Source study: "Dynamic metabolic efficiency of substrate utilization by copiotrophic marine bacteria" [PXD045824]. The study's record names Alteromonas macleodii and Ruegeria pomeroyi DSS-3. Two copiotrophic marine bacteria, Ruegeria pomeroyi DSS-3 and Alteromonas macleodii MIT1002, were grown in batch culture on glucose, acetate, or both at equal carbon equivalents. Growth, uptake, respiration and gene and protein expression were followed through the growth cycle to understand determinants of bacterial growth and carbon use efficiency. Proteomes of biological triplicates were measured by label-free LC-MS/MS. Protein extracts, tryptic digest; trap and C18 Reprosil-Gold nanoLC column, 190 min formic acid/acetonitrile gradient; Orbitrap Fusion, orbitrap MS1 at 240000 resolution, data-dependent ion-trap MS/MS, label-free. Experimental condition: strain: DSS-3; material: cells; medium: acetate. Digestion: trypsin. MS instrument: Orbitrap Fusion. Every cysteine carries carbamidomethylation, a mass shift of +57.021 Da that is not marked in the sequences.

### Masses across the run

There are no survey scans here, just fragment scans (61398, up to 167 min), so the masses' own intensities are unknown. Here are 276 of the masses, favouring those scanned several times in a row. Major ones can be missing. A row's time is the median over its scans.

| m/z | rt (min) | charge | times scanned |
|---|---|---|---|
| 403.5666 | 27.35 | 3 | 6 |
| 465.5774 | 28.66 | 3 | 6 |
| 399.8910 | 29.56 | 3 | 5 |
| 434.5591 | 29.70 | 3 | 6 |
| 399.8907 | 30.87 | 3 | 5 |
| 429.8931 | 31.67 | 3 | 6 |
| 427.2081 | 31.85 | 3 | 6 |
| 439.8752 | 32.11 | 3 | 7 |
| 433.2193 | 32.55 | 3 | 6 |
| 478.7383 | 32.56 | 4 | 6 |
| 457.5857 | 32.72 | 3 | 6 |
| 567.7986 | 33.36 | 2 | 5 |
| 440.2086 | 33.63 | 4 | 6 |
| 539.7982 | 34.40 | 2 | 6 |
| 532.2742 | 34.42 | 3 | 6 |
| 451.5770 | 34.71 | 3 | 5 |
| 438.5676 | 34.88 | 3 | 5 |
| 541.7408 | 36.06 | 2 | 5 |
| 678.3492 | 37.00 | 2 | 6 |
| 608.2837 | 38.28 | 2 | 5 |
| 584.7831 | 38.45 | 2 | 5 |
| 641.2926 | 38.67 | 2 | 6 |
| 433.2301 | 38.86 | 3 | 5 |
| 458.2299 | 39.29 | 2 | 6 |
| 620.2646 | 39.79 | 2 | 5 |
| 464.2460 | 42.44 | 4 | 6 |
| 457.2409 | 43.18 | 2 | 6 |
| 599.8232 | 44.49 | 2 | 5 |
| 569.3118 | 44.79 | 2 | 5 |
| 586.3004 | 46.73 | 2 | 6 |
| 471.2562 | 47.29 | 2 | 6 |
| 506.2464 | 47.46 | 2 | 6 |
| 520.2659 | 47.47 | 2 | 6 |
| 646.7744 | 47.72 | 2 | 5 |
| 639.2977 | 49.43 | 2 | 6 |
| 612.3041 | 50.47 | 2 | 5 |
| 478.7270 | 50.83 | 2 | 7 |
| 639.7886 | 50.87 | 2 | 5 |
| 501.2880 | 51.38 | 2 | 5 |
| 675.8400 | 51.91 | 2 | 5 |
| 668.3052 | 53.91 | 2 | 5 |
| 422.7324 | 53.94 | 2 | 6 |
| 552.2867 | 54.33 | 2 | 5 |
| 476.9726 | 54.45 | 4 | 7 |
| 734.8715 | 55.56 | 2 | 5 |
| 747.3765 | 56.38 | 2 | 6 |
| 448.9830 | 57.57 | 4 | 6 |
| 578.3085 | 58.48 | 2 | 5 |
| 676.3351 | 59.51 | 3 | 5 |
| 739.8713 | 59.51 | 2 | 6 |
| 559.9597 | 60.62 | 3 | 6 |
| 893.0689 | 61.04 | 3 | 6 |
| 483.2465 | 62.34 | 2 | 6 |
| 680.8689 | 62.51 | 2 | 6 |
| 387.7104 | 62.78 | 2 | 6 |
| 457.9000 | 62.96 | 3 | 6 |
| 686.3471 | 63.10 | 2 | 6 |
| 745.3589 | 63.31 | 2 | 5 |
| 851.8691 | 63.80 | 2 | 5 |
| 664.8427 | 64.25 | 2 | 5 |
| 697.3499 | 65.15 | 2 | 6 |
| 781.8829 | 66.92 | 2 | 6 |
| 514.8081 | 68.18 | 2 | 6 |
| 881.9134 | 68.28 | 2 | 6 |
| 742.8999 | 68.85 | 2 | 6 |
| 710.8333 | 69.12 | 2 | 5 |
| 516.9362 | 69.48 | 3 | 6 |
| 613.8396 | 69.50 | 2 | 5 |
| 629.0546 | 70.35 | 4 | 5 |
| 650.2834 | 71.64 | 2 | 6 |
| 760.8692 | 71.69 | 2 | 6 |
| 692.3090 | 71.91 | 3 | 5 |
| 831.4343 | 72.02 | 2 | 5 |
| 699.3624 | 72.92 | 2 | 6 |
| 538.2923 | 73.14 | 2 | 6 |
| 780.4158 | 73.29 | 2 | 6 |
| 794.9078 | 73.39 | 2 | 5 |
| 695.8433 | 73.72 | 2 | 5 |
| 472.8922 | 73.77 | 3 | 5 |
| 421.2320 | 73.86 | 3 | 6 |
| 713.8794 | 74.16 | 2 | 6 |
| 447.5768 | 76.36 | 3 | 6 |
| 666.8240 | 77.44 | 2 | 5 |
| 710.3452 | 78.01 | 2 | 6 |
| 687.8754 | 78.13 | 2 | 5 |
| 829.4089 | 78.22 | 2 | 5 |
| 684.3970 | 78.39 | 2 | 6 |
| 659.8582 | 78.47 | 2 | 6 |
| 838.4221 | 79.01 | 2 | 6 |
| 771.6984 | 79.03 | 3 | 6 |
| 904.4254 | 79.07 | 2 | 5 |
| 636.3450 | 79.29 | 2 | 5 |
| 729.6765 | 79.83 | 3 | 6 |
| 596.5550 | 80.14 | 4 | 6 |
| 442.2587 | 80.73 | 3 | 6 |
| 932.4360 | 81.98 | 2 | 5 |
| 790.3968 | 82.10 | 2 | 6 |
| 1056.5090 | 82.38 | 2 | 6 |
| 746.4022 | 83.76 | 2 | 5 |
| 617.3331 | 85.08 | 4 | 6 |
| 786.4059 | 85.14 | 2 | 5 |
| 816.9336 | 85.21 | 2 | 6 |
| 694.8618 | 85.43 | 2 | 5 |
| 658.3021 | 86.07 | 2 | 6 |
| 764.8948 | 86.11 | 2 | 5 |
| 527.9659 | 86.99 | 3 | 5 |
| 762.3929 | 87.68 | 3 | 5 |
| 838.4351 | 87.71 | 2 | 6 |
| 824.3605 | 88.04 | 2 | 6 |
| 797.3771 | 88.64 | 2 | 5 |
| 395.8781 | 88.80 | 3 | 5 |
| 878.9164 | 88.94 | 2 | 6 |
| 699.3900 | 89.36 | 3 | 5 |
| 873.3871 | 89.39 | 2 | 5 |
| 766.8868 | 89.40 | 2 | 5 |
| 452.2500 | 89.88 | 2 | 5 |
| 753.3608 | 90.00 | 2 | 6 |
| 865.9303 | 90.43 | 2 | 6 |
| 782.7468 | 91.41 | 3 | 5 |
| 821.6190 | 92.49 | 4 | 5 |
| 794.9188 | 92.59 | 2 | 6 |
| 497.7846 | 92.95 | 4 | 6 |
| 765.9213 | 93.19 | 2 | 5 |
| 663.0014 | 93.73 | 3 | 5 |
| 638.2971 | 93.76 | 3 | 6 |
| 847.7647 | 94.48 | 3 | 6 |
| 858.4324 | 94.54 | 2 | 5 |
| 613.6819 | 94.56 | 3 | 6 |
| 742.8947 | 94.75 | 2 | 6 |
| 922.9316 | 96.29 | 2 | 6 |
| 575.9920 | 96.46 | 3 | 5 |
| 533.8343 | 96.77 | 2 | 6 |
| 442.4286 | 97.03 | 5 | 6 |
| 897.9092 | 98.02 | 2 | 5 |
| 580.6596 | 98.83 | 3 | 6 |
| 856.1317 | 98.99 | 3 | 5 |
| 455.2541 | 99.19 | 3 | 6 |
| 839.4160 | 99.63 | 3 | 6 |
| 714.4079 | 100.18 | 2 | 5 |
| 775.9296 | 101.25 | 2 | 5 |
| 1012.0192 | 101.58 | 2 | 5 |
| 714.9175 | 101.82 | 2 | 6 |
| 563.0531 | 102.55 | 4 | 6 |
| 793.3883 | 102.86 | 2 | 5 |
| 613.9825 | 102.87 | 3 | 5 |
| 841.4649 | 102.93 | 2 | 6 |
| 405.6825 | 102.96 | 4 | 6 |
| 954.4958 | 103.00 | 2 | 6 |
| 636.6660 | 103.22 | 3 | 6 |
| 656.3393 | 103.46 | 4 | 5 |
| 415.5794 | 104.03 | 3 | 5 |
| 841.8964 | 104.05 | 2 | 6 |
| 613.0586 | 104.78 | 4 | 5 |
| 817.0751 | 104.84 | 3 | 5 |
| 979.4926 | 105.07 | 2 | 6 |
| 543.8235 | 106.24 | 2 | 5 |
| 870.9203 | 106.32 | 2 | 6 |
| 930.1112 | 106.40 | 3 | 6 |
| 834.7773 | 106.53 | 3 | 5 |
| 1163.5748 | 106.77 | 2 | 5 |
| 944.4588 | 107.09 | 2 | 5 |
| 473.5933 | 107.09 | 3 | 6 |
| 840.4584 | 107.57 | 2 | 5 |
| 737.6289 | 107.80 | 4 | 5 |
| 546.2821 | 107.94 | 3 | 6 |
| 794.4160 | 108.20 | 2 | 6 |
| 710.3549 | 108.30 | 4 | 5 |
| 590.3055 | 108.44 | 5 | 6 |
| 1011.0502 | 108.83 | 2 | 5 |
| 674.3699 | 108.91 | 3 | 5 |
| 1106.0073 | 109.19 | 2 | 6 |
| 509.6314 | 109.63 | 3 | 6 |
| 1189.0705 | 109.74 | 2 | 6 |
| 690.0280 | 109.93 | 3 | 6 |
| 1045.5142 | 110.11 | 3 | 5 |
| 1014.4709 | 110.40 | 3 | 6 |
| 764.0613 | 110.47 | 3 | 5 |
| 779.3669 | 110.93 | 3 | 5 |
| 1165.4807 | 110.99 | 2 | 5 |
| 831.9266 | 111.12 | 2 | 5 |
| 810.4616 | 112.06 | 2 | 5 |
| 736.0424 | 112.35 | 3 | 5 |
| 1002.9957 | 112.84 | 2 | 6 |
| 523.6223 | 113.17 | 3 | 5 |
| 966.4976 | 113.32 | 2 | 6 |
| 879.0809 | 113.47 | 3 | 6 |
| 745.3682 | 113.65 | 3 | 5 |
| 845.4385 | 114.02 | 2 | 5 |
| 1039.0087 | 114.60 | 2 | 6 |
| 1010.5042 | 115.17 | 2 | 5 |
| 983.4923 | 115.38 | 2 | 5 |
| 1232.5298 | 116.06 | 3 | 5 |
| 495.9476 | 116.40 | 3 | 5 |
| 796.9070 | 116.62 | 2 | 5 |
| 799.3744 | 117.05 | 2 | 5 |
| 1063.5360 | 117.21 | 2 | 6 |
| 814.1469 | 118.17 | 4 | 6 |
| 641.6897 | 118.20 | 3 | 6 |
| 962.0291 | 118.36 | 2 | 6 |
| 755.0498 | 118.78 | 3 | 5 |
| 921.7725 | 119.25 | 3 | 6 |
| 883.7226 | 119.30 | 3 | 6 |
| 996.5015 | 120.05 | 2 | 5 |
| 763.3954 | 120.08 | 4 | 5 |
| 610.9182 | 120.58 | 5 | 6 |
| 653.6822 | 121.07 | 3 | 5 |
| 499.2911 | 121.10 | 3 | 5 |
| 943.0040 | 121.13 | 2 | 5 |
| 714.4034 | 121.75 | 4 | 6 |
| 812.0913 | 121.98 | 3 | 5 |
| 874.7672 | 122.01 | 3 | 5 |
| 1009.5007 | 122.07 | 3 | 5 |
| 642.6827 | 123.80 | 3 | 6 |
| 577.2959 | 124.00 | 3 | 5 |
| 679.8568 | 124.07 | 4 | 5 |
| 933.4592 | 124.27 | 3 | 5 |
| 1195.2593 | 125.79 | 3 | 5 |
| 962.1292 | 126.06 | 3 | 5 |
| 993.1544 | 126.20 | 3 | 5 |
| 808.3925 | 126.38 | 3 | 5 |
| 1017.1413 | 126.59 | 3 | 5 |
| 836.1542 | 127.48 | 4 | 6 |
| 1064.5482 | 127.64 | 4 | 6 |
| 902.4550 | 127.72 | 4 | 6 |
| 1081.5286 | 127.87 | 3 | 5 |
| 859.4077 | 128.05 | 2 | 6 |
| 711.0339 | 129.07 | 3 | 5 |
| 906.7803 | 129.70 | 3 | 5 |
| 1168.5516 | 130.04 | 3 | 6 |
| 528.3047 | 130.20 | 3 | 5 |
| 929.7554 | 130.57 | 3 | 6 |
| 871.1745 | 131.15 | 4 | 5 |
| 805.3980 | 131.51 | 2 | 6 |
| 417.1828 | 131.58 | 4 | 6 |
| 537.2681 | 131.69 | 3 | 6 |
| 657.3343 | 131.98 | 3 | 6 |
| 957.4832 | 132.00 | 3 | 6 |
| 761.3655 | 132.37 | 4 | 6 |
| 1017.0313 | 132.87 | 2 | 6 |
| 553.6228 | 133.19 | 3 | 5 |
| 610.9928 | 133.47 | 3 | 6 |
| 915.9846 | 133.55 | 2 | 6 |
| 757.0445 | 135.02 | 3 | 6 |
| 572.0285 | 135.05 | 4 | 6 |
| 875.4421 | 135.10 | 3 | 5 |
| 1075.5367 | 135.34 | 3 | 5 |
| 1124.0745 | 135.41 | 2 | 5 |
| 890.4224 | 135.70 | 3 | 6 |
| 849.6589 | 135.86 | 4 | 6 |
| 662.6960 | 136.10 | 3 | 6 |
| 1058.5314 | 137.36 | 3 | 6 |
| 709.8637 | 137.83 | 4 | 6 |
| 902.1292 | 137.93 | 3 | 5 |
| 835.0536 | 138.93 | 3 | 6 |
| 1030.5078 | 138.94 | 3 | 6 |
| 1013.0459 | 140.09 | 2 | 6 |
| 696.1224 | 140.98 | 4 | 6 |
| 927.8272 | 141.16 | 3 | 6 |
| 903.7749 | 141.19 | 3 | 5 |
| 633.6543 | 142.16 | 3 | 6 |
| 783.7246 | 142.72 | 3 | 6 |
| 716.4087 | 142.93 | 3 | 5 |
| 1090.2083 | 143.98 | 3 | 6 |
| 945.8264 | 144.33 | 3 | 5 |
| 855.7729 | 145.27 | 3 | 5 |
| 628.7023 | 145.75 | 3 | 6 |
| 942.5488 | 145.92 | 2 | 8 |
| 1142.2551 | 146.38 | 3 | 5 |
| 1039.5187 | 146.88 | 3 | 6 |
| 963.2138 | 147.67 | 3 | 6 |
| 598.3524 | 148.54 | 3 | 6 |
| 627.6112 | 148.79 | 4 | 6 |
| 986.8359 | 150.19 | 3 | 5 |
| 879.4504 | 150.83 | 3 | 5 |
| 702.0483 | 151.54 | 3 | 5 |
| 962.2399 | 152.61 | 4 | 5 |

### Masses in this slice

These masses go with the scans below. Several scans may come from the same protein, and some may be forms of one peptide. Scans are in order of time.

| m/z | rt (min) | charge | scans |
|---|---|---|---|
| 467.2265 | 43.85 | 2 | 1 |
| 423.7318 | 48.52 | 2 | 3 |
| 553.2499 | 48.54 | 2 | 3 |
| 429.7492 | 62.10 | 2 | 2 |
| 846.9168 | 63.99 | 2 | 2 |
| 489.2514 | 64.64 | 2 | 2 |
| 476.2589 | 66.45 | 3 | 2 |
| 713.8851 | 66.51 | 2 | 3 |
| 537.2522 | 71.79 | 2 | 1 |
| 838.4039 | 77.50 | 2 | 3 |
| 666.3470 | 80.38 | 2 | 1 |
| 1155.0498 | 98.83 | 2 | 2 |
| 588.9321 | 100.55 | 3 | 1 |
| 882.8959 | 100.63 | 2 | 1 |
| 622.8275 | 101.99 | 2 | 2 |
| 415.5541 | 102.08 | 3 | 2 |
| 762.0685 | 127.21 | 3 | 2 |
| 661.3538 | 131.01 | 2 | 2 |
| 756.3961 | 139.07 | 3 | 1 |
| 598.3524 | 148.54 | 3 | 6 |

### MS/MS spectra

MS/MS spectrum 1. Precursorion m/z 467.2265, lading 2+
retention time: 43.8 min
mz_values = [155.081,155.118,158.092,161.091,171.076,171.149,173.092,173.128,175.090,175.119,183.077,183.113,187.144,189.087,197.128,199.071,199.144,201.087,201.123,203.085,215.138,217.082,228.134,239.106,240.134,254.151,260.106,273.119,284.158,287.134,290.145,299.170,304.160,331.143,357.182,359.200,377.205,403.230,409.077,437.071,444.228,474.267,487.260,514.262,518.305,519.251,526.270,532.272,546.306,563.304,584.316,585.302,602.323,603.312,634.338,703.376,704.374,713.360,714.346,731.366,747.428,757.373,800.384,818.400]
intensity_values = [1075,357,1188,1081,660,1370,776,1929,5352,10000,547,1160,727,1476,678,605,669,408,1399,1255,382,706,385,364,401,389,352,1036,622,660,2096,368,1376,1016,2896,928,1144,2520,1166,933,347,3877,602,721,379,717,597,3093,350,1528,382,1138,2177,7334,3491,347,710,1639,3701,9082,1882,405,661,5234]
Hits:
- AMQAEIDR: 99%
From: 3-hydroxyisobutyryl-CoA hydrolase (SPO2212, Q5LRB7)
Fragment assignments: y1 = 175.12, y6 = 731.37, y5 = 603.31, a2 = 175.09, y6-NH3 = 714.35, y4 = 532.27, y6-H2O++ = 357.18, y3 = 403.23, y2 = 290.15, y6-H2O = 713.36, b2 = 203.09, y1-NH3 = 158.09, y5-H2O = 585.30, y2-NH3 = 273.12, b3 = 331.14, int(AE-CO) = 173.09, y4-H2O = 514.26, int(AE-H2O) = 183.08, int(AE) = 201.09, int(MQ) = 260.11

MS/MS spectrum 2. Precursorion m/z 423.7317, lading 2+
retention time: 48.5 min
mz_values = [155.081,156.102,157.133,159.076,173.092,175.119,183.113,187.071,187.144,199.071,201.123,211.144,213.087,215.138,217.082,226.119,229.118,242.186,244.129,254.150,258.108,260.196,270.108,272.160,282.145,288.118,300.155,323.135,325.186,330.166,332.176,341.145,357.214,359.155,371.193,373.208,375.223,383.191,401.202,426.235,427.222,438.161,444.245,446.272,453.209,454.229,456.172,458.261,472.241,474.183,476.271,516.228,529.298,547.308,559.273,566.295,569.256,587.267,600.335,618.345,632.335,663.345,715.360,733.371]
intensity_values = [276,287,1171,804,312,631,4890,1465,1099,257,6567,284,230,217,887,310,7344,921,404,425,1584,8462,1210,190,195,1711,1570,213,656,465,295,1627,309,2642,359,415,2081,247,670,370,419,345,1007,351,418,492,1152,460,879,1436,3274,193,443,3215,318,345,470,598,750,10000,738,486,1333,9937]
Hits:
- LDAATDLK: 99%
From: Succinate-semialdehyde dehydrogenase (gabD-2, Q5LN84)
Fragment assignments: y6 = 618.35, y7 = 733.37, y2 = 260.20, b2 = 229.12, a2 = 201.12, y4 = 476.27, y5 = 547.31, int(DAAT) = 359.16, y3 = 375.22, int(ATD) = 288.12, int(DAA) = 258.11, b3 = 300.16, int(DA) = 187.07, y7-H2O = 715.36, int(ATD-H2O) = 270.11, a5 = 444.25, y2-H2O = 242.19, int(TD) = 217.08, b5 = 472.24, int(DA-CO) = 159.08, y6-H2O = 600.34, int(ATDL) = 401.20, b6 = 587.27, b5-H2O = 454.23, b6-H2O = 569.26, int(TDL) = 330.17, y4-H2O = 458.26, y5-H2O = 529.30, int(AAT) = 244.13, b4 = 371.19, a6 = 559.27, int(AT) = 173.09, int(AAT-H2O) = 226.12, y3-H2O = 357.21, int(AT-H2O) = 155.08, int(TD-H2O) = 199.07, b3-H2O = 282.15, a3 = 272.16

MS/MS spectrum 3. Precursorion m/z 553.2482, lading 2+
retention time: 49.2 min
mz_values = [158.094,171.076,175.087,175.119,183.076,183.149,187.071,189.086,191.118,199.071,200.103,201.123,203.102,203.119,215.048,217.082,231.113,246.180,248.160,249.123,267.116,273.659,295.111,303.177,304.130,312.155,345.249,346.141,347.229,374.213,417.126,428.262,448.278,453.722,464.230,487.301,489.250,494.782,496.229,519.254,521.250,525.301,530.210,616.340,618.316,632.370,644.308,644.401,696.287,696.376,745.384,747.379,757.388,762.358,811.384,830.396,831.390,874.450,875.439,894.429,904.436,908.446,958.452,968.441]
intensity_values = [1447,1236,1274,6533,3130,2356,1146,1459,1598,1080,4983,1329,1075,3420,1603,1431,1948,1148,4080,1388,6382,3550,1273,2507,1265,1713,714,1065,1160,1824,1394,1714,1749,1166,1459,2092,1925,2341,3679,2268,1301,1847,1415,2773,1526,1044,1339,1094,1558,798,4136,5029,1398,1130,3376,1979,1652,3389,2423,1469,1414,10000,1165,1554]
Hits:
- M[+15.9949]FDTM[+15.9949]TVTK: 90%
From: Cytochrome c552 (cycM, Q5LMM5)
Fragment assignments: a2 = 267.12, y2 = 248.16, y7 = 811.38, b2-CH4SO = 231.11, y4 = 448.28, precursor-CH4SO++ = 521.25, b2 = 295.11, y8 = 958.45, y3 = 347.23, b3-CH4SO = 346.14

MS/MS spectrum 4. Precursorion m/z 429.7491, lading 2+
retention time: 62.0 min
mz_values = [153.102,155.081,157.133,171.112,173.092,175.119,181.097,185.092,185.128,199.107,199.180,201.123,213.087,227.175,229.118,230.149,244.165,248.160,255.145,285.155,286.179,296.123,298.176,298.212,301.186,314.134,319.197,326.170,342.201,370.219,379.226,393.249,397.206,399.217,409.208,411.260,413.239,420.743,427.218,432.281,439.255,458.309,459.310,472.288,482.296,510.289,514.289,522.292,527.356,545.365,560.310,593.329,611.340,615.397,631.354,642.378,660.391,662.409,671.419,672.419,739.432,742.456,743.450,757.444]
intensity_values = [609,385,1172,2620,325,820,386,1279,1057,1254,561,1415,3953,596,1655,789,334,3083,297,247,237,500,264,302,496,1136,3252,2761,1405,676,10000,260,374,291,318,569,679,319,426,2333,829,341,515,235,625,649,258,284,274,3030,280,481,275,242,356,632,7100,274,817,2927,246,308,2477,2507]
Hits:
- TPDLLATK: 99%
From: Succinate-semialdehyde dehydrogenase (gabD-2, Q5LN84)
Fragment assignments: y7++ = 379.23, y6 = 660.39, int(PD) = 213.09, y3 = 319.20, y2 = 248.16, y5 = 545.37, int(PDL) = 326.17, a2 = 171.11, y7 = 757.44, y4 = 432.28, int(DL) = 229.12, int(DL-CO) = 201.12, int(DLL) = 342.20, int(PD-CO) = 185.09, b2 = 199.11, int(LA-CO) = 157.13, b3 = 314.13, int(LA) = 185.13, int(PDLL) = 439.26, y2-H2O = 230.15, int(DLLA) = 413.24, y7-H2O++ = 370.22, int(PDLLA) = 510.29, y6-H2O = 642.38, int(LL) = 227.18, int(LL-CO) = 199.18, b3-H2O = 296.12, y3-H2O = 301.19, b6-H2O = 593.33, b4 = 427.22, b2-H2O = 181.10, int(AT-H2O) = 155.08, int(AT) = 173.09, precursor-H2O++ = 420.74, b4-H2O = 409.21, int(LLA) = 298.21, b5-H2O = 522.29, b6 = 611.34, y5-H2O = 527.36, y7-H2O = 739.43

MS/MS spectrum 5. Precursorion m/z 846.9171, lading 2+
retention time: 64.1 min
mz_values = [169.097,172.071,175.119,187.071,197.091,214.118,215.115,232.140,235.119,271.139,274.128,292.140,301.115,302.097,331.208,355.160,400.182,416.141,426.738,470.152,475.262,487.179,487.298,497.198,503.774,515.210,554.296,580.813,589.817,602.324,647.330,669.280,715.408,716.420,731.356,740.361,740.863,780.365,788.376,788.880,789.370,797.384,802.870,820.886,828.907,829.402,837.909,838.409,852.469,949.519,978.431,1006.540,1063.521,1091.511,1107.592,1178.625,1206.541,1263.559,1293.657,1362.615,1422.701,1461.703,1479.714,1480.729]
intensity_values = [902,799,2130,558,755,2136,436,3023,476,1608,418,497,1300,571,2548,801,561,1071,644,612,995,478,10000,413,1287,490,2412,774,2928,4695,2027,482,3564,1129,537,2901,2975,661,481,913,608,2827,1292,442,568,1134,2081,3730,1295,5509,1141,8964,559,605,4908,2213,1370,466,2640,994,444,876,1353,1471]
Hits:
- VNGEDATGPHLDGVVGR: 99%
From: Cytochrome c552 (cycM, Q5LMM5)
Fragment assignments: y5 = 487.30, y10 = 1006.54, y9 = 949.52, y11 = 1107.59, y6 = 602.32, precursor-NH3++ = 838.41, y7 = 715.41, y2 = 232.14, y15++ iso1 = 740.86, y12++ = 589.82, y15++ = 740.36, y16++ = 797.38, y13 = 1293.66, y3 = 331.21, y11++ = 554.30, y12 = 1178.63, b2 = 214.12, y1 = 175.12, precursor-H2O++ = 837.91, y13++ = 647.33, b3 = 271.14, y15 iso1 = 1480.73, b12 = 1206.54, y15 = 1479.71, int(NGE) = 301.12, y8 = 852.47, y10++ = 503.77, b10 = 978.43, int(NGED) = 416.14, y9++ = 475.26, b14 = 1362.62, y16-H2O++ iso1 = 788.88, b15 = 1461.70, int(NG) = 172.07, y12-H2O++ = 580.81, b2-NH3 = 197.09, y8++ = 426.74, b11 = 1091.51, int(GED) = 302.10, b4 = 400.18, a11 = 1063.52, int(GE) = 187.07, b15++ = 731.36, int(GPH) = 292.14, b5 = 515.21, b7-H2O = 669.28, y16-H2O++ = 788.38, int(PH) = 235.12, b13 = 1263.56, y14 = 1422.70, y2-NH3 = 215.12, b5-H2O = 497.20

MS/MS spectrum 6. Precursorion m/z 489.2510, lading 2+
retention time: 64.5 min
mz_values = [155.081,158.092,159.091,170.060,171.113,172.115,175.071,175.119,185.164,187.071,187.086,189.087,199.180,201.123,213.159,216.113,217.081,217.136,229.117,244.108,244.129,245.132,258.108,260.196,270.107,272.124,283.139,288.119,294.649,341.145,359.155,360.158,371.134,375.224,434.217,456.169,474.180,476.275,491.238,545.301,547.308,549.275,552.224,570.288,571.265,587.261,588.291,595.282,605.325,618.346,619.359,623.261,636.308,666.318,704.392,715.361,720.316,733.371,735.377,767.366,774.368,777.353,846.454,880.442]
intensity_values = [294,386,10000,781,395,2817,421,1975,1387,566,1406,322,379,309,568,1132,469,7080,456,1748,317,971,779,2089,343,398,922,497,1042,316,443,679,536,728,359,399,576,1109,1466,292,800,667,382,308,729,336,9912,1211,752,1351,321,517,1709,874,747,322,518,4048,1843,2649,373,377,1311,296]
Relative to scan 2, the neutral mass is about 131.04 Da heavier. Recurring here: that scan's y2, y3, y4, y5, y6 and y7. Moved by the same mass: scan 2's b2 to 360.16 (b3 here).
Hits:
- MLDAATDLK: 99%
From: Succinate-semialdehyde dehydrogenase (gabD-2, Q5LN84)
Fragment assignments: a2 = 217.14, y7 = 733.37, y2 = 260.20, y6 = 618.35, y8 = 846.45, y4 = 476.28, b2 = 245.13, y5 = 547.31, int(DAA) = 258.11, y3 = 375.22, b3 = 360.16, int(ATD) = 288.12, int(DAAT) = 359.16, int(ATD-H2O) = 270.11, y7-H2O = 715.36, int(AAT) = 244.13
Likely interfering peptide: DSWPGQMR (2+), giving y1 = 175.12, y3 = 434.22, y4 = 491.24, y5 = 588.29, y6 = 774.37

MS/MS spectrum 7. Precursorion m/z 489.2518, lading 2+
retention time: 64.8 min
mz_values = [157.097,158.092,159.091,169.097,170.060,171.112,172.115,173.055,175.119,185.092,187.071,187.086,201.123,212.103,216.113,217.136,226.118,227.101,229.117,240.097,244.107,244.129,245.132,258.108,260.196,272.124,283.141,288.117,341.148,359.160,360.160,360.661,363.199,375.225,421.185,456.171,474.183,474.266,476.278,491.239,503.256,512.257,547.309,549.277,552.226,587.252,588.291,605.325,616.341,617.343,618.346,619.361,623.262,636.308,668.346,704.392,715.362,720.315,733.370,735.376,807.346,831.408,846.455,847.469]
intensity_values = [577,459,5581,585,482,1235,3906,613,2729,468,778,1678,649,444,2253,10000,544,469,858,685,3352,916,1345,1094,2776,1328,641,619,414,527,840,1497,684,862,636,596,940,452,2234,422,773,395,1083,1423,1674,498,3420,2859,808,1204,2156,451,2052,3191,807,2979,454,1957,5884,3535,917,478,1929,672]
Same precursor as scan 6 and at about the same time. The peaks in common include scan 6's b3, y2, y3, y4, y5, y6, y7 and y8.
Hits:
- MLDAATDLK: 99%
From: Succinate-semialdehyde dehydrogenase (gabD-2, Q5LN84)
Fragment assignments: a2 = 217.14, y7 = 733.37, y2 = 260.20, y4 = 476.28, y6 = 618.35, y8 = 846.46, b2 = 245.13, int(DAA) = 258.11, y5 = 547.31, int(AAT) = 244.13, y3 = 375.23, b3 = 360.16, int(ATD) = 288.12, int(AAT-H2O) = 226.12, y7-H2O = 715.36

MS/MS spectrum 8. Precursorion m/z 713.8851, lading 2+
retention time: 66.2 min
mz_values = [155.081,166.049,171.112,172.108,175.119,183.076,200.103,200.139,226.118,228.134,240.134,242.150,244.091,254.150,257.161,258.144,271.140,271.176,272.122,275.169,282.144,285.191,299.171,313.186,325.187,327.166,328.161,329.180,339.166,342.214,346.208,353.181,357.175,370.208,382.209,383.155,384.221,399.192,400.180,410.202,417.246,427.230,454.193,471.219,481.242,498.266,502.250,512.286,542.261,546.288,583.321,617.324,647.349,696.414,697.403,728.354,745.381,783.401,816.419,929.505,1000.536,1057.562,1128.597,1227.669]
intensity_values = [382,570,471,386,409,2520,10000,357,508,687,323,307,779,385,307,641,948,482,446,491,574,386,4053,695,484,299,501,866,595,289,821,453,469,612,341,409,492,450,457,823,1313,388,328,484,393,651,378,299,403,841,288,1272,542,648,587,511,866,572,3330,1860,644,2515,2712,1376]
Hits:
- AQVAGAIAQAEAAQK: 99%
From: Succinate-semialdehyde dehydrogenase (gabD-2, Q5LN84)
Fragment assignments: b2 = 200.10, b3 = 299.17, y8 = 816.42, y12 = 1128.60, b2-NH3 = 183.08, y11 = 1057.56, y9 = 929.51, y13 = 1227.67, y4 = 417.25, y6 = 617.32, int(AQA) = 271.14, y3-NH3 = 329.18, y7 = 745.38, y5 = 546.29, b5-NH3 = 410.20, y3 = 346.21, int(IAQ) = 313.19, int(QV) = 228.13, b6 = 498.27, y10 = 1000.54, y2-NH3 = 258.14, b4 = 370.21, b3-NH3 = 282.14, y7-NH3 = 728.35, int(AIAQ) = 384.22, y2 = 275.17, a3 = 271.18, int(VA) = 171.11, int(AQAE) = 400.18, b4-NH3 = 353.18, int(AEA) = 272.12, b6-NH3 = 481.24, b5 = 427.23, a2 = 172.11, int(QV-CO) = 200.14, int(GAI) = 242.15, y2-H2O = 257.16, a4 = 342.21

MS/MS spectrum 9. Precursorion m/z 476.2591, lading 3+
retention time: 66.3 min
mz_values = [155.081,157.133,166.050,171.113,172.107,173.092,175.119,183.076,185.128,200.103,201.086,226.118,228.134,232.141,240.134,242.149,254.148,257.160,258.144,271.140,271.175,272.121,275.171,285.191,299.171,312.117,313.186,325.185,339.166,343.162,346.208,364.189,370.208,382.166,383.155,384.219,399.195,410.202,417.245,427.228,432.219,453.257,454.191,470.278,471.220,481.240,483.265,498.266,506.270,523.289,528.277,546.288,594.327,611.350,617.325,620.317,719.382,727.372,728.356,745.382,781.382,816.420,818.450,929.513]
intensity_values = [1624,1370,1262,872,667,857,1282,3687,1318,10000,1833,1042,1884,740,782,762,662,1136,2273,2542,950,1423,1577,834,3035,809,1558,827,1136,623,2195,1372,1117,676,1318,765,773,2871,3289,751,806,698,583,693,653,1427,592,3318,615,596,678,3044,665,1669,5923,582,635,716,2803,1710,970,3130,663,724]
The same neutral mass as scan 8, at another charge and at about the same time. Shared peaks include scan 8's b6, y2, y3, y4, y5, y6, y7 and y8.
Hits:
- AQVAGAIAQAEAAQK: 99%
From: Succinate-semialdehyde dehydrogenase (gabD-2, Q5LN84)
Fragment assignments: b2 = 200.10, y6 = 617.33, b2-NH3 = 183.08, b6 = 498.27, y4 = 417.25, y8 = 816.42, y5 = 546.29, b3 = 299.17, b5-NH3 = 410.20, y7-NH3 = 728.36, int(AQA) = 271.14, y2-NH3 = 258.14, y3 = 346.21, int(QV) = 228.13, int(AE) = 201.09, y7 = 745.38, b7 = 611.35, y2 = 275.17, int(IAQ) = 313.19, b6-NH3 = 481.24, int(AEA) = 272.12, y7-H2O++ = 364.19, int(AI-CO) = 157.13, int(AI) = 185.13, y2-H2O = 257.16, b4 = 370.21, a3 = 271.18, int(VA) = 171.11, int(AE-CO) = 173.09, int(GAI) = 242.15, b5 = 427.23, y7-H2O = 727.37, y5-H2O = 528.28, a2 = 172.11, b7-NH3 = 594.33, int(AEAA) = 343.16

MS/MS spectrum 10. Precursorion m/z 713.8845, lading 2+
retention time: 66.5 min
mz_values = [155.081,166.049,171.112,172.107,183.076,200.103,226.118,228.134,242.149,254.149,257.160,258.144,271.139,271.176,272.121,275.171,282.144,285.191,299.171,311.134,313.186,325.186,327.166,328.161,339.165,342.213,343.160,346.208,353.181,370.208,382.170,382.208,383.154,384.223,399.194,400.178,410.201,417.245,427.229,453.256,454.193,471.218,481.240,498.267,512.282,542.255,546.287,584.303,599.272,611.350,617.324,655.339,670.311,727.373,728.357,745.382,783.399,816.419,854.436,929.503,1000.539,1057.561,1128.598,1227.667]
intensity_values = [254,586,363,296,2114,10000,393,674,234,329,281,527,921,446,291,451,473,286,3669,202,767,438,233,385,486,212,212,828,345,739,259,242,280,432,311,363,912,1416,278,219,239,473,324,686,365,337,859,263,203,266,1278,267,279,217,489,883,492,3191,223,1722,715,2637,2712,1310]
The same neutral mass as scan 9, at another charge and at about the same time. Recurring here: scan 9's b7, y2, y3, y4, y5, y6, y7 and y8.
Hits:
- AQVAGAIAQAEAAQK: 99%
From: Succinate-semialdehyde dehydrogenase (gabD-2, Q5LN84)
Fragment assignments: b2 = 200.10, b3 = 299.17, y8 = 816.42, y12 = 1128.60, y11 = 1057.56, b2-NH3 = 183.08, y9 = 929.50, y4 = 417.25, y13 = 1227.67, y6 = 617.32, int(AQA) = 271.14, b5-NH3 = 410.20, y7 = 745.38, y5 = 546.29, y3 = 346.21, int(IAQ) = 313.19, b4 = 370.21, y10 = 1000.54, b6 = 498.27, int(QV) = 228.13, y2-NH3 = 258.14, y7-NH3 = 728.36, b3-NH3 = 282.14, y2 = 275.17, a3 = 271.18, int(AIAQ) = 384.22, int(VA) = 171.11, int(AQAE) = 400.18, b4-NH3 = 353.18, b6-NH3 = 481.24, a2 = 172.11, int(AEA) = 272.12, y2-H2O = 257.16, b5 = 427.23, b7 = 611.35, int(GAI) = 242.15, y7-H2O = 727.37, a4 = 342.21, int(AEAA) = 343.16

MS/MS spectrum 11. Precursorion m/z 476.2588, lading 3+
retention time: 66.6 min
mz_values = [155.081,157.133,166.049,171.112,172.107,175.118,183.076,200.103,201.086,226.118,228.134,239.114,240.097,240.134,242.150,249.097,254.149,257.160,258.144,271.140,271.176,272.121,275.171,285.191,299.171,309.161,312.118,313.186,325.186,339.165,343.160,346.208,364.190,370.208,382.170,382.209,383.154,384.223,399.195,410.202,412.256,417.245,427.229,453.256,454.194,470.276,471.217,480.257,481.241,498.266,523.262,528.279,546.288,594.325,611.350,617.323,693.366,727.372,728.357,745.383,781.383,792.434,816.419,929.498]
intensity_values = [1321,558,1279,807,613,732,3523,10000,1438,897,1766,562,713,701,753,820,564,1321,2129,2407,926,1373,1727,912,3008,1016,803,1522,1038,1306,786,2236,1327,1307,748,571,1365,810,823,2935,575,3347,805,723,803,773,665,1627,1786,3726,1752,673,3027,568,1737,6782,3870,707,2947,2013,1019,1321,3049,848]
Same neutral mass as scan 10, in a different charge state and at about the same time. Recurring here: scan 10's y2, y3, y4, y5, y6, y7, y8 and y9.
Hits:
- AQVAGAIAQAEAAQK: 99%
From: Succinate-semialdehyde dehydrogenase (gabD-2, Q5LN84)
Fragment assignments: b2 = 200.10, y6 = 617.32, b6 = 498.27, b2-NH3 = 183.08, y4 = 417.25, y8 = 816.42, y5 = 546.29, b3 = 299.17, y7-NH3 = 728.36, b5-NH3 = 410.20, int(AQA) = 271.14, y3 = 346.21, y2-NH3 = 258.14, y7 = 745.38, b6-NH3 = 481.24, int(QV) = 228.13, b7 = 611.35, y2 = 275.17, b6-H2O = 480.26, int(IAQ) = 313.19, int(AE) = 201.09, int(AEA) = 272.12, y7-H2O++ = 364.19, y2-H2O = 257.16, b9-H2O = 792.43, b4 = 370.21, a3 = 271.18, y9 = 929.50, int(AIAQ) = 384.22, int(VA) = 171.11, b5 = 427.23, int(AEAA) = 343.16, int(GAI) = 242.15, y7-H2O = 727.37, y5-H2O = 528.28, a2 = 172.11, b7-NH3 = 594.33

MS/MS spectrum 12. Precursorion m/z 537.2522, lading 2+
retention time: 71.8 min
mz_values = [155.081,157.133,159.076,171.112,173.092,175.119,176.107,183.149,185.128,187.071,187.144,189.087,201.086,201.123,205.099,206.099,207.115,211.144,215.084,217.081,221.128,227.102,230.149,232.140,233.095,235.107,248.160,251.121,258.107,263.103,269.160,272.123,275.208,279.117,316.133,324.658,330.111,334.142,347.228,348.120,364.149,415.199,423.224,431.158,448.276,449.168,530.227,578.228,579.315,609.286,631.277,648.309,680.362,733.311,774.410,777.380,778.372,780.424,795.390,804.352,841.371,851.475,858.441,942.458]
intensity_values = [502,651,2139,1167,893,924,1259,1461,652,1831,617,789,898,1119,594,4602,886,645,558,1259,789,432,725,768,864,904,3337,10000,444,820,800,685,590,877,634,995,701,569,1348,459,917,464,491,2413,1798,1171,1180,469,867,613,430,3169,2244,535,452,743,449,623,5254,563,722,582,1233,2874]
Relative to scan 3, this peptide measures about 31.99 Da lighter. Recurring here: scan 3's y2, y3 and y4.
Hits:
- MFDTMTVTK: 99%
From: Cytochrome c552 (cycM, Q5LMM5)
Fragment assignments: a2 = 251.12, y7 = 795.39, y2 = 248.16, y8 = 942.46, y6 = 680.36, y4 = 448.28, y3 = 347.23, int(DTMT) = 449.17, int(FDT) = 364.15, b2 = 279.12, y5 = 579.32, y7-H2O = 777.38, y2-H2O = 230.15, int(DTM-H2O) = 330.11, int(TMT-H2O) = 316.13, int(TMT) = 334.14, int(DTM) = 348.12

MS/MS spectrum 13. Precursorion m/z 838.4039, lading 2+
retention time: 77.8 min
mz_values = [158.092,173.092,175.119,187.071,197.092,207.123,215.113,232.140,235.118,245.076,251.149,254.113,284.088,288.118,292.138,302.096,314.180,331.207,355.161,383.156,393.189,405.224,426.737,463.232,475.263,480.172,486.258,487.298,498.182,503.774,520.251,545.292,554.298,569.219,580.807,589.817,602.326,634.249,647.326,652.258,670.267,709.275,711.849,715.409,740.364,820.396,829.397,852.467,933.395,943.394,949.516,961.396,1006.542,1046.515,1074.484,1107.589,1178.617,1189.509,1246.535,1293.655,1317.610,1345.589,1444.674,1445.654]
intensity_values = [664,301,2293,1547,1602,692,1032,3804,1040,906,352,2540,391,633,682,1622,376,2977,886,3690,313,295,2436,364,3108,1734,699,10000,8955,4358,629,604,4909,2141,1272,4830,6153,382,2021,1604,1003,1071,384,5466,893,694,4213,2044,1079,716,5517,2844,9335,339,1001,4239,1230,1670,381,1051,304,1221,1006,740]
Compared with scan 5, the neutral mass is about 17.03 Da lighter. Recurring here: that scan's y10++, y11, y11++, y12, y12++, y13, y13++ and y15++. Shifted by that mass: scan 5's b2 to 197.09, b3 to 254.11, b4 to 383.16, b5 to 498.18, b10 to 961.40.
Hits:
- VN[-17.0265]GEDATGPHLDGVVGR: 75%
From: Cytochrome c552 (cycM, Q5LMM5), if the peptide is right
Fragment assignments: y5 = 487.30, y10 = 1006.54, b5 = 498.18, y6 = 602.33, y9 = 949.52, y7 = 715.41, y11++ = 554.30, y12++ = 589.82, y10++ = 503.77, y11 = 1107.59, precursor-H2O++ = 829.40, y2 = 232.14, b4 = 383.16, y9++ = 475.26, y3 = 331.21, b10 = 961.40, b3 = 254.11, y8++ = 426.74, y1 = 175.12, b6 = 569.22, y8 = 852.47, y13++ = 647.33, b5-H2O = 480.17, b12 = 1189.51, int(GED) = 302.10, b7-H2O = 652.26, b2 = 197.09, int(GE) = 187.07, y12-H2O++ = 580.81, y12 = 1178.62, b14 = 1345.59, b8-H2O = 709.28, y13 = 1293.66, int(PH) = 235.12, y2-NH3 = 215.11, b15 = 1444.67, b7 = 670.27, b11 = 1074.48, int(ED) = 245.08, y15++ = 740.36, a4 = 355.16, b10-H2O = 943.39, int(PH-CO) = 207.12, int(GPH) = 292.14, y1-NH3 = 158.09, int(DAT) = 288.12, int(PHLDG) = 520.25, y11-H2O++ = 545.29, int(N[-17.0265]GE) = 284.09, y14++ = 711.85, b13 = 1246.54, y3-NH3 = 314.18, int(PHLD) = 463.23, int(HL) = 251.15, int(TGPH) = 393.19, a14 = 1317.61, int(AT) = 173.09, int(GPHL) = 405.22

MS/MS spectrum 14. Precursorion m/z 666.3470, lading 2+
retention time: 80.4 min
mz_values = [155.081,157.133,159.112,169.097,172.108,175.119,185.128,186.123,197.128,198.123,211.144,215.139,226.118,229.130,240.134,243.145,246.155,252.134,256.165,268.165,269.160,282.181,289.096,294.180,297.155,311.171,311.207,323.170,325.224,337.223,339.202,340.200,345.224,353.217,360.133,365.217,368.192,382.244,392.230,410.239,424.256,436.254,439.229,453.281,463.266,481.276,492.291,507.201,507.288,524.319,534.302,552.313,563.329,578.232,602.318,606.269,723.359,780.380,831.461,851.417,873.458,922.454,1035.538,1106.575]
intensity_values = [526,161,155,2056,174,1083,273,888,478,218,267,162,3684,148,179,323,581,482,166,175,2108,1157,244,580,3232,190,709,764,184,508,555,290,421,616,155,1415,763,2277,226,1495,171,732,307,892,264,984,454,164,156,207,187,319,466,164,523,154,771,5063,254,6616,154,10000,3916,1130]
Hits:
- AGPALAAGCAFVAR: 99%
From: Succinate-semialdehyde dehydrogenase (gabD-2, Q5LN84)
Fragment assignments: y9 = 922.45, y8 = 851.42, y7 = 780.38, y10 = 1035.54, b3 = 226.12, b4 = 297.16, a5 = 382.24, a4 = 269.16, int(PA) = 169.10, b5 = 410.24, int(PAL) = 282.18, y11 = 1106.58, y1 = 175.12, b6 = 481.28, a6 = 453.28, y6 = 723.36, int(PALA) = 353.22, y2 = 246.16, int(GPAL) = 339.20, int(GP) = 155.08, y12++ = 602.32, y5 = 563.33, y4 = 492.29, y3 = 345.22, b7 = 552.31, int(AL) = 185.13, b6-H2O = 463.27, int(AGC) = 289.10, b5-H2O = 392.23, a3 = 198.12, a7 = 524.32, b7-H2O = 534.30, int(PALAA) = 424.26, int(ALA) = 256.17, int(AL-CO) = 157.13, int(AAGC) = 360.13, y2-NH3 = 229.13

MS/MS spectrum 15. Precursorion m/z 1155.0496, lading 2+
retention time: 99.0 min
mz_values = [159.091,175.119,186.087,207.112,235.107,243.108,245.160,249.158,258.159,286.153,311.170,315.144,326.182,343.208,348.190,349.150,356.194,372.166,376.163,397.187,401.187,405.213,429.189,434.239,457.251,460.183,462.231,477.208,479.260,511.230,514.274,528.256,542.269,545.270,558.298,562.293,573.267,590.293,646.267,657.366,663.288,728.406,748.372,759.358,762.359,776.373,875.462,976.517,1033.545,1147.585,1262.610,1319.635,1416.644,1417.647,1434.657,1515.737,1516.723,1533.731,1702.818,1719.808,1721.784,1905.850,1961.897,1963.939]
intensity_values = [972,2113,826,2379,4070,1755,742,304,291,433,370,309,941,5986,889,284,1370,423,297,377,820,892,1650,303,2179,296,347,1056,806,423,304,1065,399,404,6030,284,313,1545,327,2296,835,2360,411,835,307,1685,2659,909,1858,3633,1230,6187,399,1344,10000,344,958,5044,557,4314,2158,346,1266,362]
Hits:
- AYIGGQWVDGDNGTFAVTNPAR: 99%
From: Succinate-semialdehyde dehydrogenase (gabD-2, Q5LN84)
Fragment assignments: y13 = 1319.64, y5 = 558.30, y3 = 343.21, y15 = 1533.73, y16 = 1719.81, b2 = 235.11, y11 = 1147.59, y8 = 875.46, a2 = 207.11, y7 = 728.41, y6 = 657.37, y4 = 457.25, y1 = 175.12, y10 = 1033.55, int(GGQ) = 243.11, b7 = 776.37, int(GGQW) = 429.19, b6 = 590.29, int(IGGQ) = 356.19, y14-NH3 = 1417.65, y19 = 1961.90, y12 = 1262.61, imm(W) = 159.09, y3-NH3 = 326.18, y9 = 976.52, b4 = 405.21, b3 = 348.19, int(GQ) = 186.09, int(WV) = 286.15, int(GQW) = 372.17, a7 = 748.37, b5 = 462.23, b6-NH3 = 573.27, int(QW) = 315.14, a5 = 434.24, int(WV-CO) = 258.16

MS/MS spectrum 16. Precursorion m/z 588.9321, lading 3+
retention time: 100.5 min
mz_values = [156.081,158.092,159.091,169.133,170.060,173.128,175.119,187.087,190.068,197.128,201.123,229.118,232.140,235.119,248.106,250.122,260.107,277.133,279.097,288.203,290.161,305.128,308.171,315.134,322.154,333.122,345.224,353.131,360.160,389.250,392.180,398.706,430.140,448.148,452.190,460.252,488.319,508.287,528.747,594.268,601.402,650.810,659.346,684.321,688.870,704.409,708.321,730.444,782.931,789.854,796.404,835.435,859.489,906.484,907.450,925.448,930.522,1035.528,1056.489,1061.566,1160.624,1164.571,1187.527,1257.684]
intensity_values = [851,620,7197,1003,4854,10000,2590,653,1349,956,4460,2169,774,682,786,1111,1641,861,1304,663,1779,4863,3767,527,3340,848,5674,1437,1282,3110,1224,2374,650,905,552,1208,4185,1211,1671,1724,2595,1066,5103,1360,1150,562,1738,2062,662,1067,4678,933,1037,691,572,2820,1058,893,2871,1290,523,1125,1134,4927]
Hits:
- WYDLMMEHAQDLGR: 99%
From: Succinate-semialdehyde dehydrogenase (gabD-2, Q5LN84)
Fragment assignments: imm(W) = 159.09, y3 = 345.22, y6 = 659.35, y7 = 796.40, a2 = 322.15, y9 = 1056.49, y8 = 925.45, y1 = 175.12, y7++ = 398.71, y12++ = 708.32, y10++ = 594.27, y9++ = 528.75, int(DLM) = 360.16, int(YDL) = 392.18, y4 = 460.25, y10 = 1187.53, y13++ = 789.85, y11++ = 650.81, y2 = 232.14, y1-NH3 = 158.09, int(HAQD) = 452.19
Likely interfering peptide: TVAVHPVMAEELVTLR (3+), giving b2 = 201.12, y2 = 288.20, y3 = 389.25, y4 = 488.32, b5 = 508.29, y5 = 601.40, b7 = 704.41, y6 = 730.44, y7 = 859.49, b9 = 906.48, y8 = 930.52, b10 = 1035.53, y9 = 1061.57, b11 = 1164.57, y11 = 1257.68

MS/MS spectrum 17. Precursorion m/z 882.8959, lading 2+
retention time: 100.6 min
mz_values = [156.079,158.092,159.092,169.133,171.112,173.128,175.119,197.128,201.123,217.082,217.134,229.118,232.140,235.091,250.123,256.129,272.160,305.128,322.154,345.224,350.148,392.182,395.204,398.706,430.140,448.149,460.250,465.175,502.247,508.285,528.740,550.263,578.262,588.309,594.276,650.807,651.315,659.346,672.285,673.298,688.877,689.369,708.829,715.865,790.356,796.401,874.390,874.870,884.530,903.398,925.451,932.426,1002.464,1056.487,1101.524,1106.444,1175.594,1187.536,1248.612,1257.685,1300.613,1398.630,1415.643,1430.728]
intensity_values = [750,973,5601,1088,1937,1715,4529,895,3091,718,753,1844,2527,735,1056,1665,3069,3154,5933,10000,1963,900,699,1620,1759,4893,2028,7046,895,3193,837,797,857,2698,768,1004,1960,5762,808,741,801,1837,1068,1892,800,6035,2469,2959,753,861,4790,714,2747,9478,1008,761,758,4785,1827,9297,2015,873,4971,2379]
Same neutral mass as scan 16, at another charge and at about the same time. Recurring here: that scan's y7, y7++, y8, y9, y9++, y10, y10++ and y11++.
Hits:
- WYDLMMEHAQDLGR: 99%
From: Succinate-semialdehyde dehydrogenase (gabD-2, Q5LN84)
Fragment assignments: y3 = 345.22, y9 = 1056.49, b3 = 465.18, y7 = 796.40, a2 = 322.15, y6 = 659.35, imm(W) = 159.09, y12 = 1415.64, y8 = 925.45, y10 = 1187.54, y1 = 175.12, int(DL-CO) = 201.12, y5 = 588.31, y2 = 232.14, precursor-NH3++ = 874.39, y4 = 460.25, y11 = 1300.61, b2 = 350.15, int(LG) = 171.11, int(DL) = 229.12, y7++ = 398.71, y11++ = 650.81, y1-NH3 = 158.09, int(YDL) = 392.18, y12-NH3 = 1398.63, b4 = 578.26, y9++ = 528.74, a4 = 550.26, y10++ = 594.28, b8 = 1106.44

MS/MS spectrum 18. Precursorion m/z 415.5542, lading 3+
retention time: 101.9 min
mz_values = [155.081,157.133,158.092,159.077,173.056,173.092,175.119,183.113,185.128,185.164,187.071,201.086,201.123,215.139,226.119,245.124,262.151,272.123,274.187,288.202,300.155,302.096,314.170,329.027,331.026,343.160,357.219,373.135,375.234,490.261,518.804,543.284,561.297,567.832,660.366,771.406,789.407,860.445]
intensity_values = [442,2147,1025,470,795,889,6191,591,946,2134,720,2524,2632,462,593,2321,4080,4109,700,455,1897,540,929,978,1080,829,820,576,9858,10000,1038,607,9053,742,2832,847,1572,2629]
Hits:
- GDVIAEVADLSR: 99%
From: Succinate-semialdehyde dehydrogenase (gabD-2, Q5LN84)
Fragment assignments: y4 = 490.26, y3 = 375.23, y5 = 561.30, y1 = 175.12, b3 = 272.12, y2 = 262.15, y6 = 660.37, int(LS) = 201.12, y8 = 860.45, int(AE) = 201.09, y2-NH3 = 245.12, int(IA-CO) = 157.13, int(AEV) = 300.16, y7 = 789.41, y1-NH3 = 158.09, int(IA) = 185.13, int(IAE) = 314.17, int(AE-CO) = 173.09, b2 = 173.06, int(AD) = 187.07, y5-H2O = 543.28, int(LS-H2O) = 183.11, int(AD-CO) = 159.08

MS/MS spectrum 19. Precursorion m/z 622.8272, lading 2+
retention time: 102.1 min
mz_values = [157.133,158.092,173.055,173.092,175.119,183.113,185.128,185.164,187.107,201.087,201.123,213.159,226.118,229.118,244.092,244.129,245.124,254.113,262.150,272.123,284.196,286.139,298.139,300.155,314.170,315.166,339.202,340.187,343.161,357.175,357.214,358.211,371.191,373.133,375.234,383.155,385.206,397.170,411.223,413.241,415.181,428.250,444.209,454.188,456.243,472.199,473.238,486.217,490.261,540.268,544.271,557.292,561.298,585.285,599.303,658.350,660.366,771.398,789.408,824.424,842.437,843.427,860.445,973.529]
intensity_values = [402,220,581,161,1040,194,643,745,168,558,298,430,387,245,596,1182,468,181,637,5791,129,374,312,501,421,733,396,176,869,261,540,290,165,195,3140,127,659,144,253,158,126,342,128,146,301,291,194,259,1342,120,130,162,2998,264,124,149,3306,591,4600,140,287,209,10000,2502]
Same neutral mass as scan 18, at another charge and at about the same time. Recurring here: that scan's y1, y2, y3, y4, y5, y6, y7 and y8.
Hits:
- GDVIAEVADLSR: 99%
From: Succinate-semialdehyde dehydrogenase (gabD-2, Q5LN84)
Fragment assignments: y8 = 860.45, b3 = 272.12, y7 = 789.41, y6 = 660.37, y3 = 375.23, y5 = 561.30, y9 = 973.53, y4 = 490.26, a3 = 244.13, y1 = 175.12, int(VI-CO) = 185.16, b4 = 385.21, int(IA) = 185.13, y2 = 262.15, y7-H2O = 771.40, b2 = 173.06, int(AE) = 201.09, a4 = 357.21, int(AEV) = 300.16, y2-NH3 = 245.12, int(VI) = 213.16, int(IAE) = 314.17, int(IA-CO) = 157.13, int(VAD) = 286.14, a5 = 428.25, b5 = 456.24, int(LS) = 201.12, y3-NH3 = 358.21, y8-H2O = 842.44, b6 = 585.29, int(EV) = 229.12, y1-NH3 = 158.09, int(LS-H2O) = 183.11, y4-NH3 = 473.24, b3-H2O = 254.11, int(AEVA) = 371.19, a6 = 557.29, int(AE-CO) = 173.09, int(VIAE) = 413.24, y5-NH3 = 544.27, int(VIA) = 284.20, int(EVAD) = 415.18

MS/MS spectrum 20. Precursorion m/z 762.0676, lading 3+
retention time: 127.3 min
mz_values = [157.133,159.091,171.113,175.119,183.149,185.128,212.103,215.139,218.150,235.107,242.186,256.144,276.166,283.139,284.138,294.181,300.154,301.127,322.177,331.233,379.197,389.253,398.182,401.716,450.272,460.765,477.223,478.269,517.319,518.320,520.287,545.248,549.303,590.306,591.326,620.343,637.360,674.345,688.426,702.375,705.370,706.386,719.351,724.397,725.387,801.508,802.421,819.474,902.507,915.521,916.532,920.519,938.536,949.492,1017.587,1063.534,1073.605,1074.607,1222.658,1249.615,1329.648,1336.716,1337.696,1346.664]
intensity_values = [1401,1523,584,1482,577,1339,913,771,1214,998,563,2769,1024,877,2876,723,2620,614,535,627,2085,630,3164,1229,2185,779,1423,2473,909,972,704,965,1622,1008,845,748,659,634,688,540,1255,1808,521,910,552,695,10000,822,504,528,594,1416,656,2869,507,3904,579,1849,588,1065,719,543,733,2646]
Hits:
- QPIGVAASITPWNFPNAMITR: 99%
From: Succinate-semialdehyde dehydrogenase (gabD-2, Q5LN84)
Fragment assignments: y7 = 802.42, y9 = 1063.53, int(PWN) = 398.18, int(PW) = 284.14, y8 = 949.49, int(PW-CO) = 256.14, y11 = 1346.66, b5-NH3 = 478.27, b4-NH3 = 379.20, b8-H2O = 706.39, b6-NH3 = 549.30, imm(W) = 159.09, y1 = 175.12, b10-H2O = 920.52, y6 = 705.37, y7++ = 401.72, y10 = 1249.62, y2 = 276.17, int(PWNF) = 545.25, int(PN) = 212.10, b8 = 724.40, int(PNA) = 283.14, y5 = 591.33, b9-H2O = 819.47, int(IT) = 215.14, b7-NH3 = 620.34, y11-NH3 = 1329.65, y4 = 520.29, b7 = 637.36, b10 = 938.54, y3 = 389.25, int(WN) = 301.13, int(IG) = 171.11, b3-NH3 = 322.18

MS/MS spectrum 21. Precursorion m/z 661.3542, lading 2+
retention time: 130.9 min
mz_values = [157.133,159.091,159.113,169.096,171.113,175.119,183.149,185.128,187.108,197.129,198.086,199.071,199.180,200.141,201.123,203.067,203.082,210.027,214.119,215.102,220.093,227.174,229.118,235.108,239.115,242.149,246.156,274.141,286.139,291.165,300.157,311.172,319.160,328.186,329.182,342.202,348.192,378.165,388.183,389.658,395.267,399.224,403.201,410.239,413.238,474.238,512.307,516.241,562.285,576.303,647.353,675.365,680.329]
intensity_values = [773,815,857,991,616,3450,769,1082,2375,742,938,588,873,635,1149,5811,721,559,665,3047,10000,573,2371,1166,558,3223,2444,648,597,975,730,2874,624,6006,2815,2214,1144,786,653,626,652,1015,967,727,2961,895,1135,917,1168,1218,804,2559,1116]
Hits:
- VDLIAYLQSVSN: 99%
From: Cytochrome c552 (cycM, Q5LMM5)
Fragment assignments: y2 = 220.09, b3 = 328.19, y2-NH3 = 203.07, b2 = 215.10, int(DLIA) = 413.24, int(LQS-H2O) = 311.17, int(LQS) = 329.18, b6 = 675.37, a2 = 187.11, int(DLI) = 342.20, int(IAY) = 348.19, b5 = 512.31, y5-H2O = 516.24, y4-H2O = 388.18, int(SVS) = 274.14, y3 = 319.16

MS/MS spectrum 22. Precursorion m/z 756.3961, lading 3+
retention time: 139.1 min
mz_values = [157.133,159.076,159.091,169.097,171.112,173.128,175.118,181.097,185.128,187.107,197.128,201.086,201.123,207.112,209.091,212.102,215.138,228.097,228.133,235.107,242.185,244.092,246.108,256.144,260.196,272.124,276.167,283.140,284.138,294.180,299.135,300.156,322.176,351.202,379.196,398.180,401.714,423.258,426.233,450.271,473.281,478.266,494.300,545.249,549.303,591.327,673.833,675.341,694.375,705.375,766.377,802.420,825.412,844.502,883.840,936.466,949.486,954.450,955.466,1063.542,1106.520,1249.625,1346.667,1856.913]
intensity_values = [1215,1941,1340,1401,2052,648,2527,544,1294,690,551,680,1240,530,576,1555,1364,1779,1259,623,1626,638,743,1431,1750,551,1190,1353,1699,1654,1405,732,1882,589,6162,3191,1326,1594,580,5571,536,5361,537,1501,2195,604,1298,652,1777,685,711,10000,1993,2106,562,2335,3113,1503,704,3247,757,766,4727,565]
Against scan 20, the neutral mass is about 17.01 Da lighter. Recurring here: that scan's y5, y6, y7, y7++, y8, y9, y10 and y11.
Hits:
- [-17.0265]-QPIGVAASITPWNFPNAMITR: 90%
From: Succinate-semialdehyde dehydrogenase (gabD-2, Q5LN84)
Fragment assignments: y7 = 802.42, b4 = 379.20, a5 = 450.27, b5 = 478.27, y11 = 1346.67, y9 = 1063.54, int(PWN) = 398.18, y8 = 949.49, y1 = 175.12, y17-NH3++ = 936.47, b6 = 549.30, int(IG) = 171.11, int(AS) = 159.08, b3 = 322.18, int(PW) = 284.14, a3 = 294.18, int(PN) = 212.10, int(PWNF) = 545.25, int(PW-CO) = 256.14, int(IT) = 215.14, int(PNA) = 283.14, imm(W) = 159.09, y7++ = 401.71, y11++ = 673.83, int(GVA) = 228.13, int(SI) = 201.12, y2 = 276.17, y10 = 1249.63, y6 = 705.38, int(SI-CO) = 173.13, y5 = 591.33, a4 = 351.20, b2 = 209.09, int(IT-H2O) = 197.13, a2 = 181.10

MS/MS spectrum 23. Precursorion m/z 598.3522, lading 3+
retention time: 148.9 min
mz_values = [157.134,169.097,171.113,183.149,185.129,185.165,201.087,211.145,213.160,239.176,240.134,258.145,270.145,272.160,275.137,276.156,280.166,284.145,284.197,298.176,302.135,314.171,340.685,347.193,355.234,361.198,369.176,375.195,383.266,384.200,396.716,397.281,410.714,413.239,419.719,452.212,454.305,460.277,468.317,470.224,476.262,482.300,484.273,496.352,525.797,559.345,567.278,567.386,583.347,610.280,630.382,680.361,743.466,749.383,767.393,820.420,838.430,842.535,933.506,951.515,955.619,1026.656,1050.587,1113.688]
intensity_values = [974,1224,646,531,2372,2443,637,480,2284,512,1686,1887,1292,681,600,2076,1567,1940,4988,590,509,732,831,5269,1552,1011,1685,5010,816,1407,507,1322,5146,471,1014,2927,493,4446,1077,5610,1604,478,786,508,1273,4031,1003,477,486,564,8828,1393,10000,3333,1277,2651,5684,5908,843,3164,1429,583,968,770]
Hits:
- PAAETPLSALVLAVLAEK: 99%
From: Succinate-semialdehyde dehydrogenase (gabD-2, Q5LN84)
Fragment assignments: y7 = 743.47, y6 = 630.38, y8 = 842.54, b9 = 838.43, b5 = 470.22, y3 = 347.19, int(ALV) = 284.20, y4 = 460.28, y5 = 559.35, b8-H2O = 749.38, b10 = 951.52, b5-H2O = 452.21, b9-H2O = 820.42, int(LV-CO) = 185.17, int(AL) = 185.13, int(LV) = 213.16, y2 = 276.16, y2-H2O = 258.15, b3 = 240.13, b4 = 369.18, int(PLS-H2O) = 280.17, int(AVLA) = 355.23, y9 = 955.62, b7 = 680.36, int(ALVL) = 397.28, b8 = 767.39, b2 = 169.10, b6 = 567.28, int(AL-CO) = 157.13, b11 = 1050.59, b10-H2O = 933.51, int(VLAV) = 383.27, y11 = 1113.69, int(LAE) = 314.17, int(LSA) = 272.16, int(AV) = 171.11, int(AE) = 201.09, int(PLS) = 298.18, y10 = 1026.66, int(PL-CO) = 183.15, int(AET) = 302.14, int(PL) = 211.15, int(PLSAL) = 482.30, int(VLAE) = 413.24

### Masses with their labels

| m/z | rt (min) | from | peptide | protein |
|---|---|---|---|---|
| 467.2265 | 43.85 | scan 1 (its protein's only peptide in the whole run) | AMQAEIDR | 3-hydroxyisobutyryl-CoA hydrolase (Q5LRB7) (rests on one peptide) |
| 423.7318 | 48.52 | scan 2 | LDAATDLK | gabD-2 |
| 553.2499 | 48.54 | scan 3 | M[+15.9949]FDTM[+15.9949]TVTK | cycM |
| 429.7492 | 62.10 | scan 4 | TPDLLATK | gabD-2 |
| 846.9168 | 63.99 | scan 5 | VNGEDATGPHLDGVVGR | cycM |
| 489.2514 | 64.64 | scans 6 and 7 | MLDAATDLK | gabD-2 |
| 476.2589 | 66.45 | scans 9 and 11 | AQVAGAIAQAEAAQK | gabD-2 |
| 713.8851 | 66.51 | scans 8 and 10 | AQVAGAIAQAEAAQK | gabD-2 |
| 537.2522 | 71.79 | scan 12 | MFDTMTVTK | cycM |
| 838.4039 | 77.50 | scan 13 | VN[-17.0265]GEDATGPHLDGVVGR (uncertain) | cycM, if the peptide is right |
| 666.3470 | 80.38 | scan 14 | AGPALAAGCAFVAR | gabD-2 |
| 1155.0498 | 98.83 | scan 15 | AYIGGQWVDGDNGTFAVTNPAR | gabD-2 |
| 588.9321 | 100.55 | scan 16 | WYDLMMEHAQDLGR | gabD-2 |
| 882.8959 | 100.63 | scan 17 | WYDLMMEHAQDLGR | gabD-2 |
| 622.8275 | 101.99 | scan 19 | GDVIAEVADLSR | gabD-2 |
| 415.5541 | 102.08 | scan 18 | GDVIAEVADLSR | gabD-2 |
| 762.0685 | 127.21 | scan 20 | QPIGVAASITPWNFPNAMITR | gabD-2 |
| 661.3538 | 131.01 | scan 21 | VDLIAYLQSVSN | cycM |
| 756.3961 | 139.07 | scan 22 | [-17.0265]-QPIGVAASITPWNFPNAMITR | gabD-2 |
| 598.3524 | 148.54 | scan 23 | PAAETPLSALVLAVLAEK | gabD-2 |

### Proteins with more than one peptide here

- Scans 2, 4, 6, 7, 8, 9, 10, 11, 14, 15, 16, 17, 18, 19, 20, 22 and 23: 10 peptides of Succinate-semialdehyde dehydrogenase (gabD-2, Q5LN84). These scans cover residues 13-21, 26-82, 99-112, 165-185 and 187-218 of its 503 residues.
- Scans 3, 5, 12 and 21: 3 peptides of Cytochrome c552 (cycM, Q5LMM5). These scans cover residues 1-9, 87-103 and 157-168 of its 168 residues. Scan 13 may belong here too.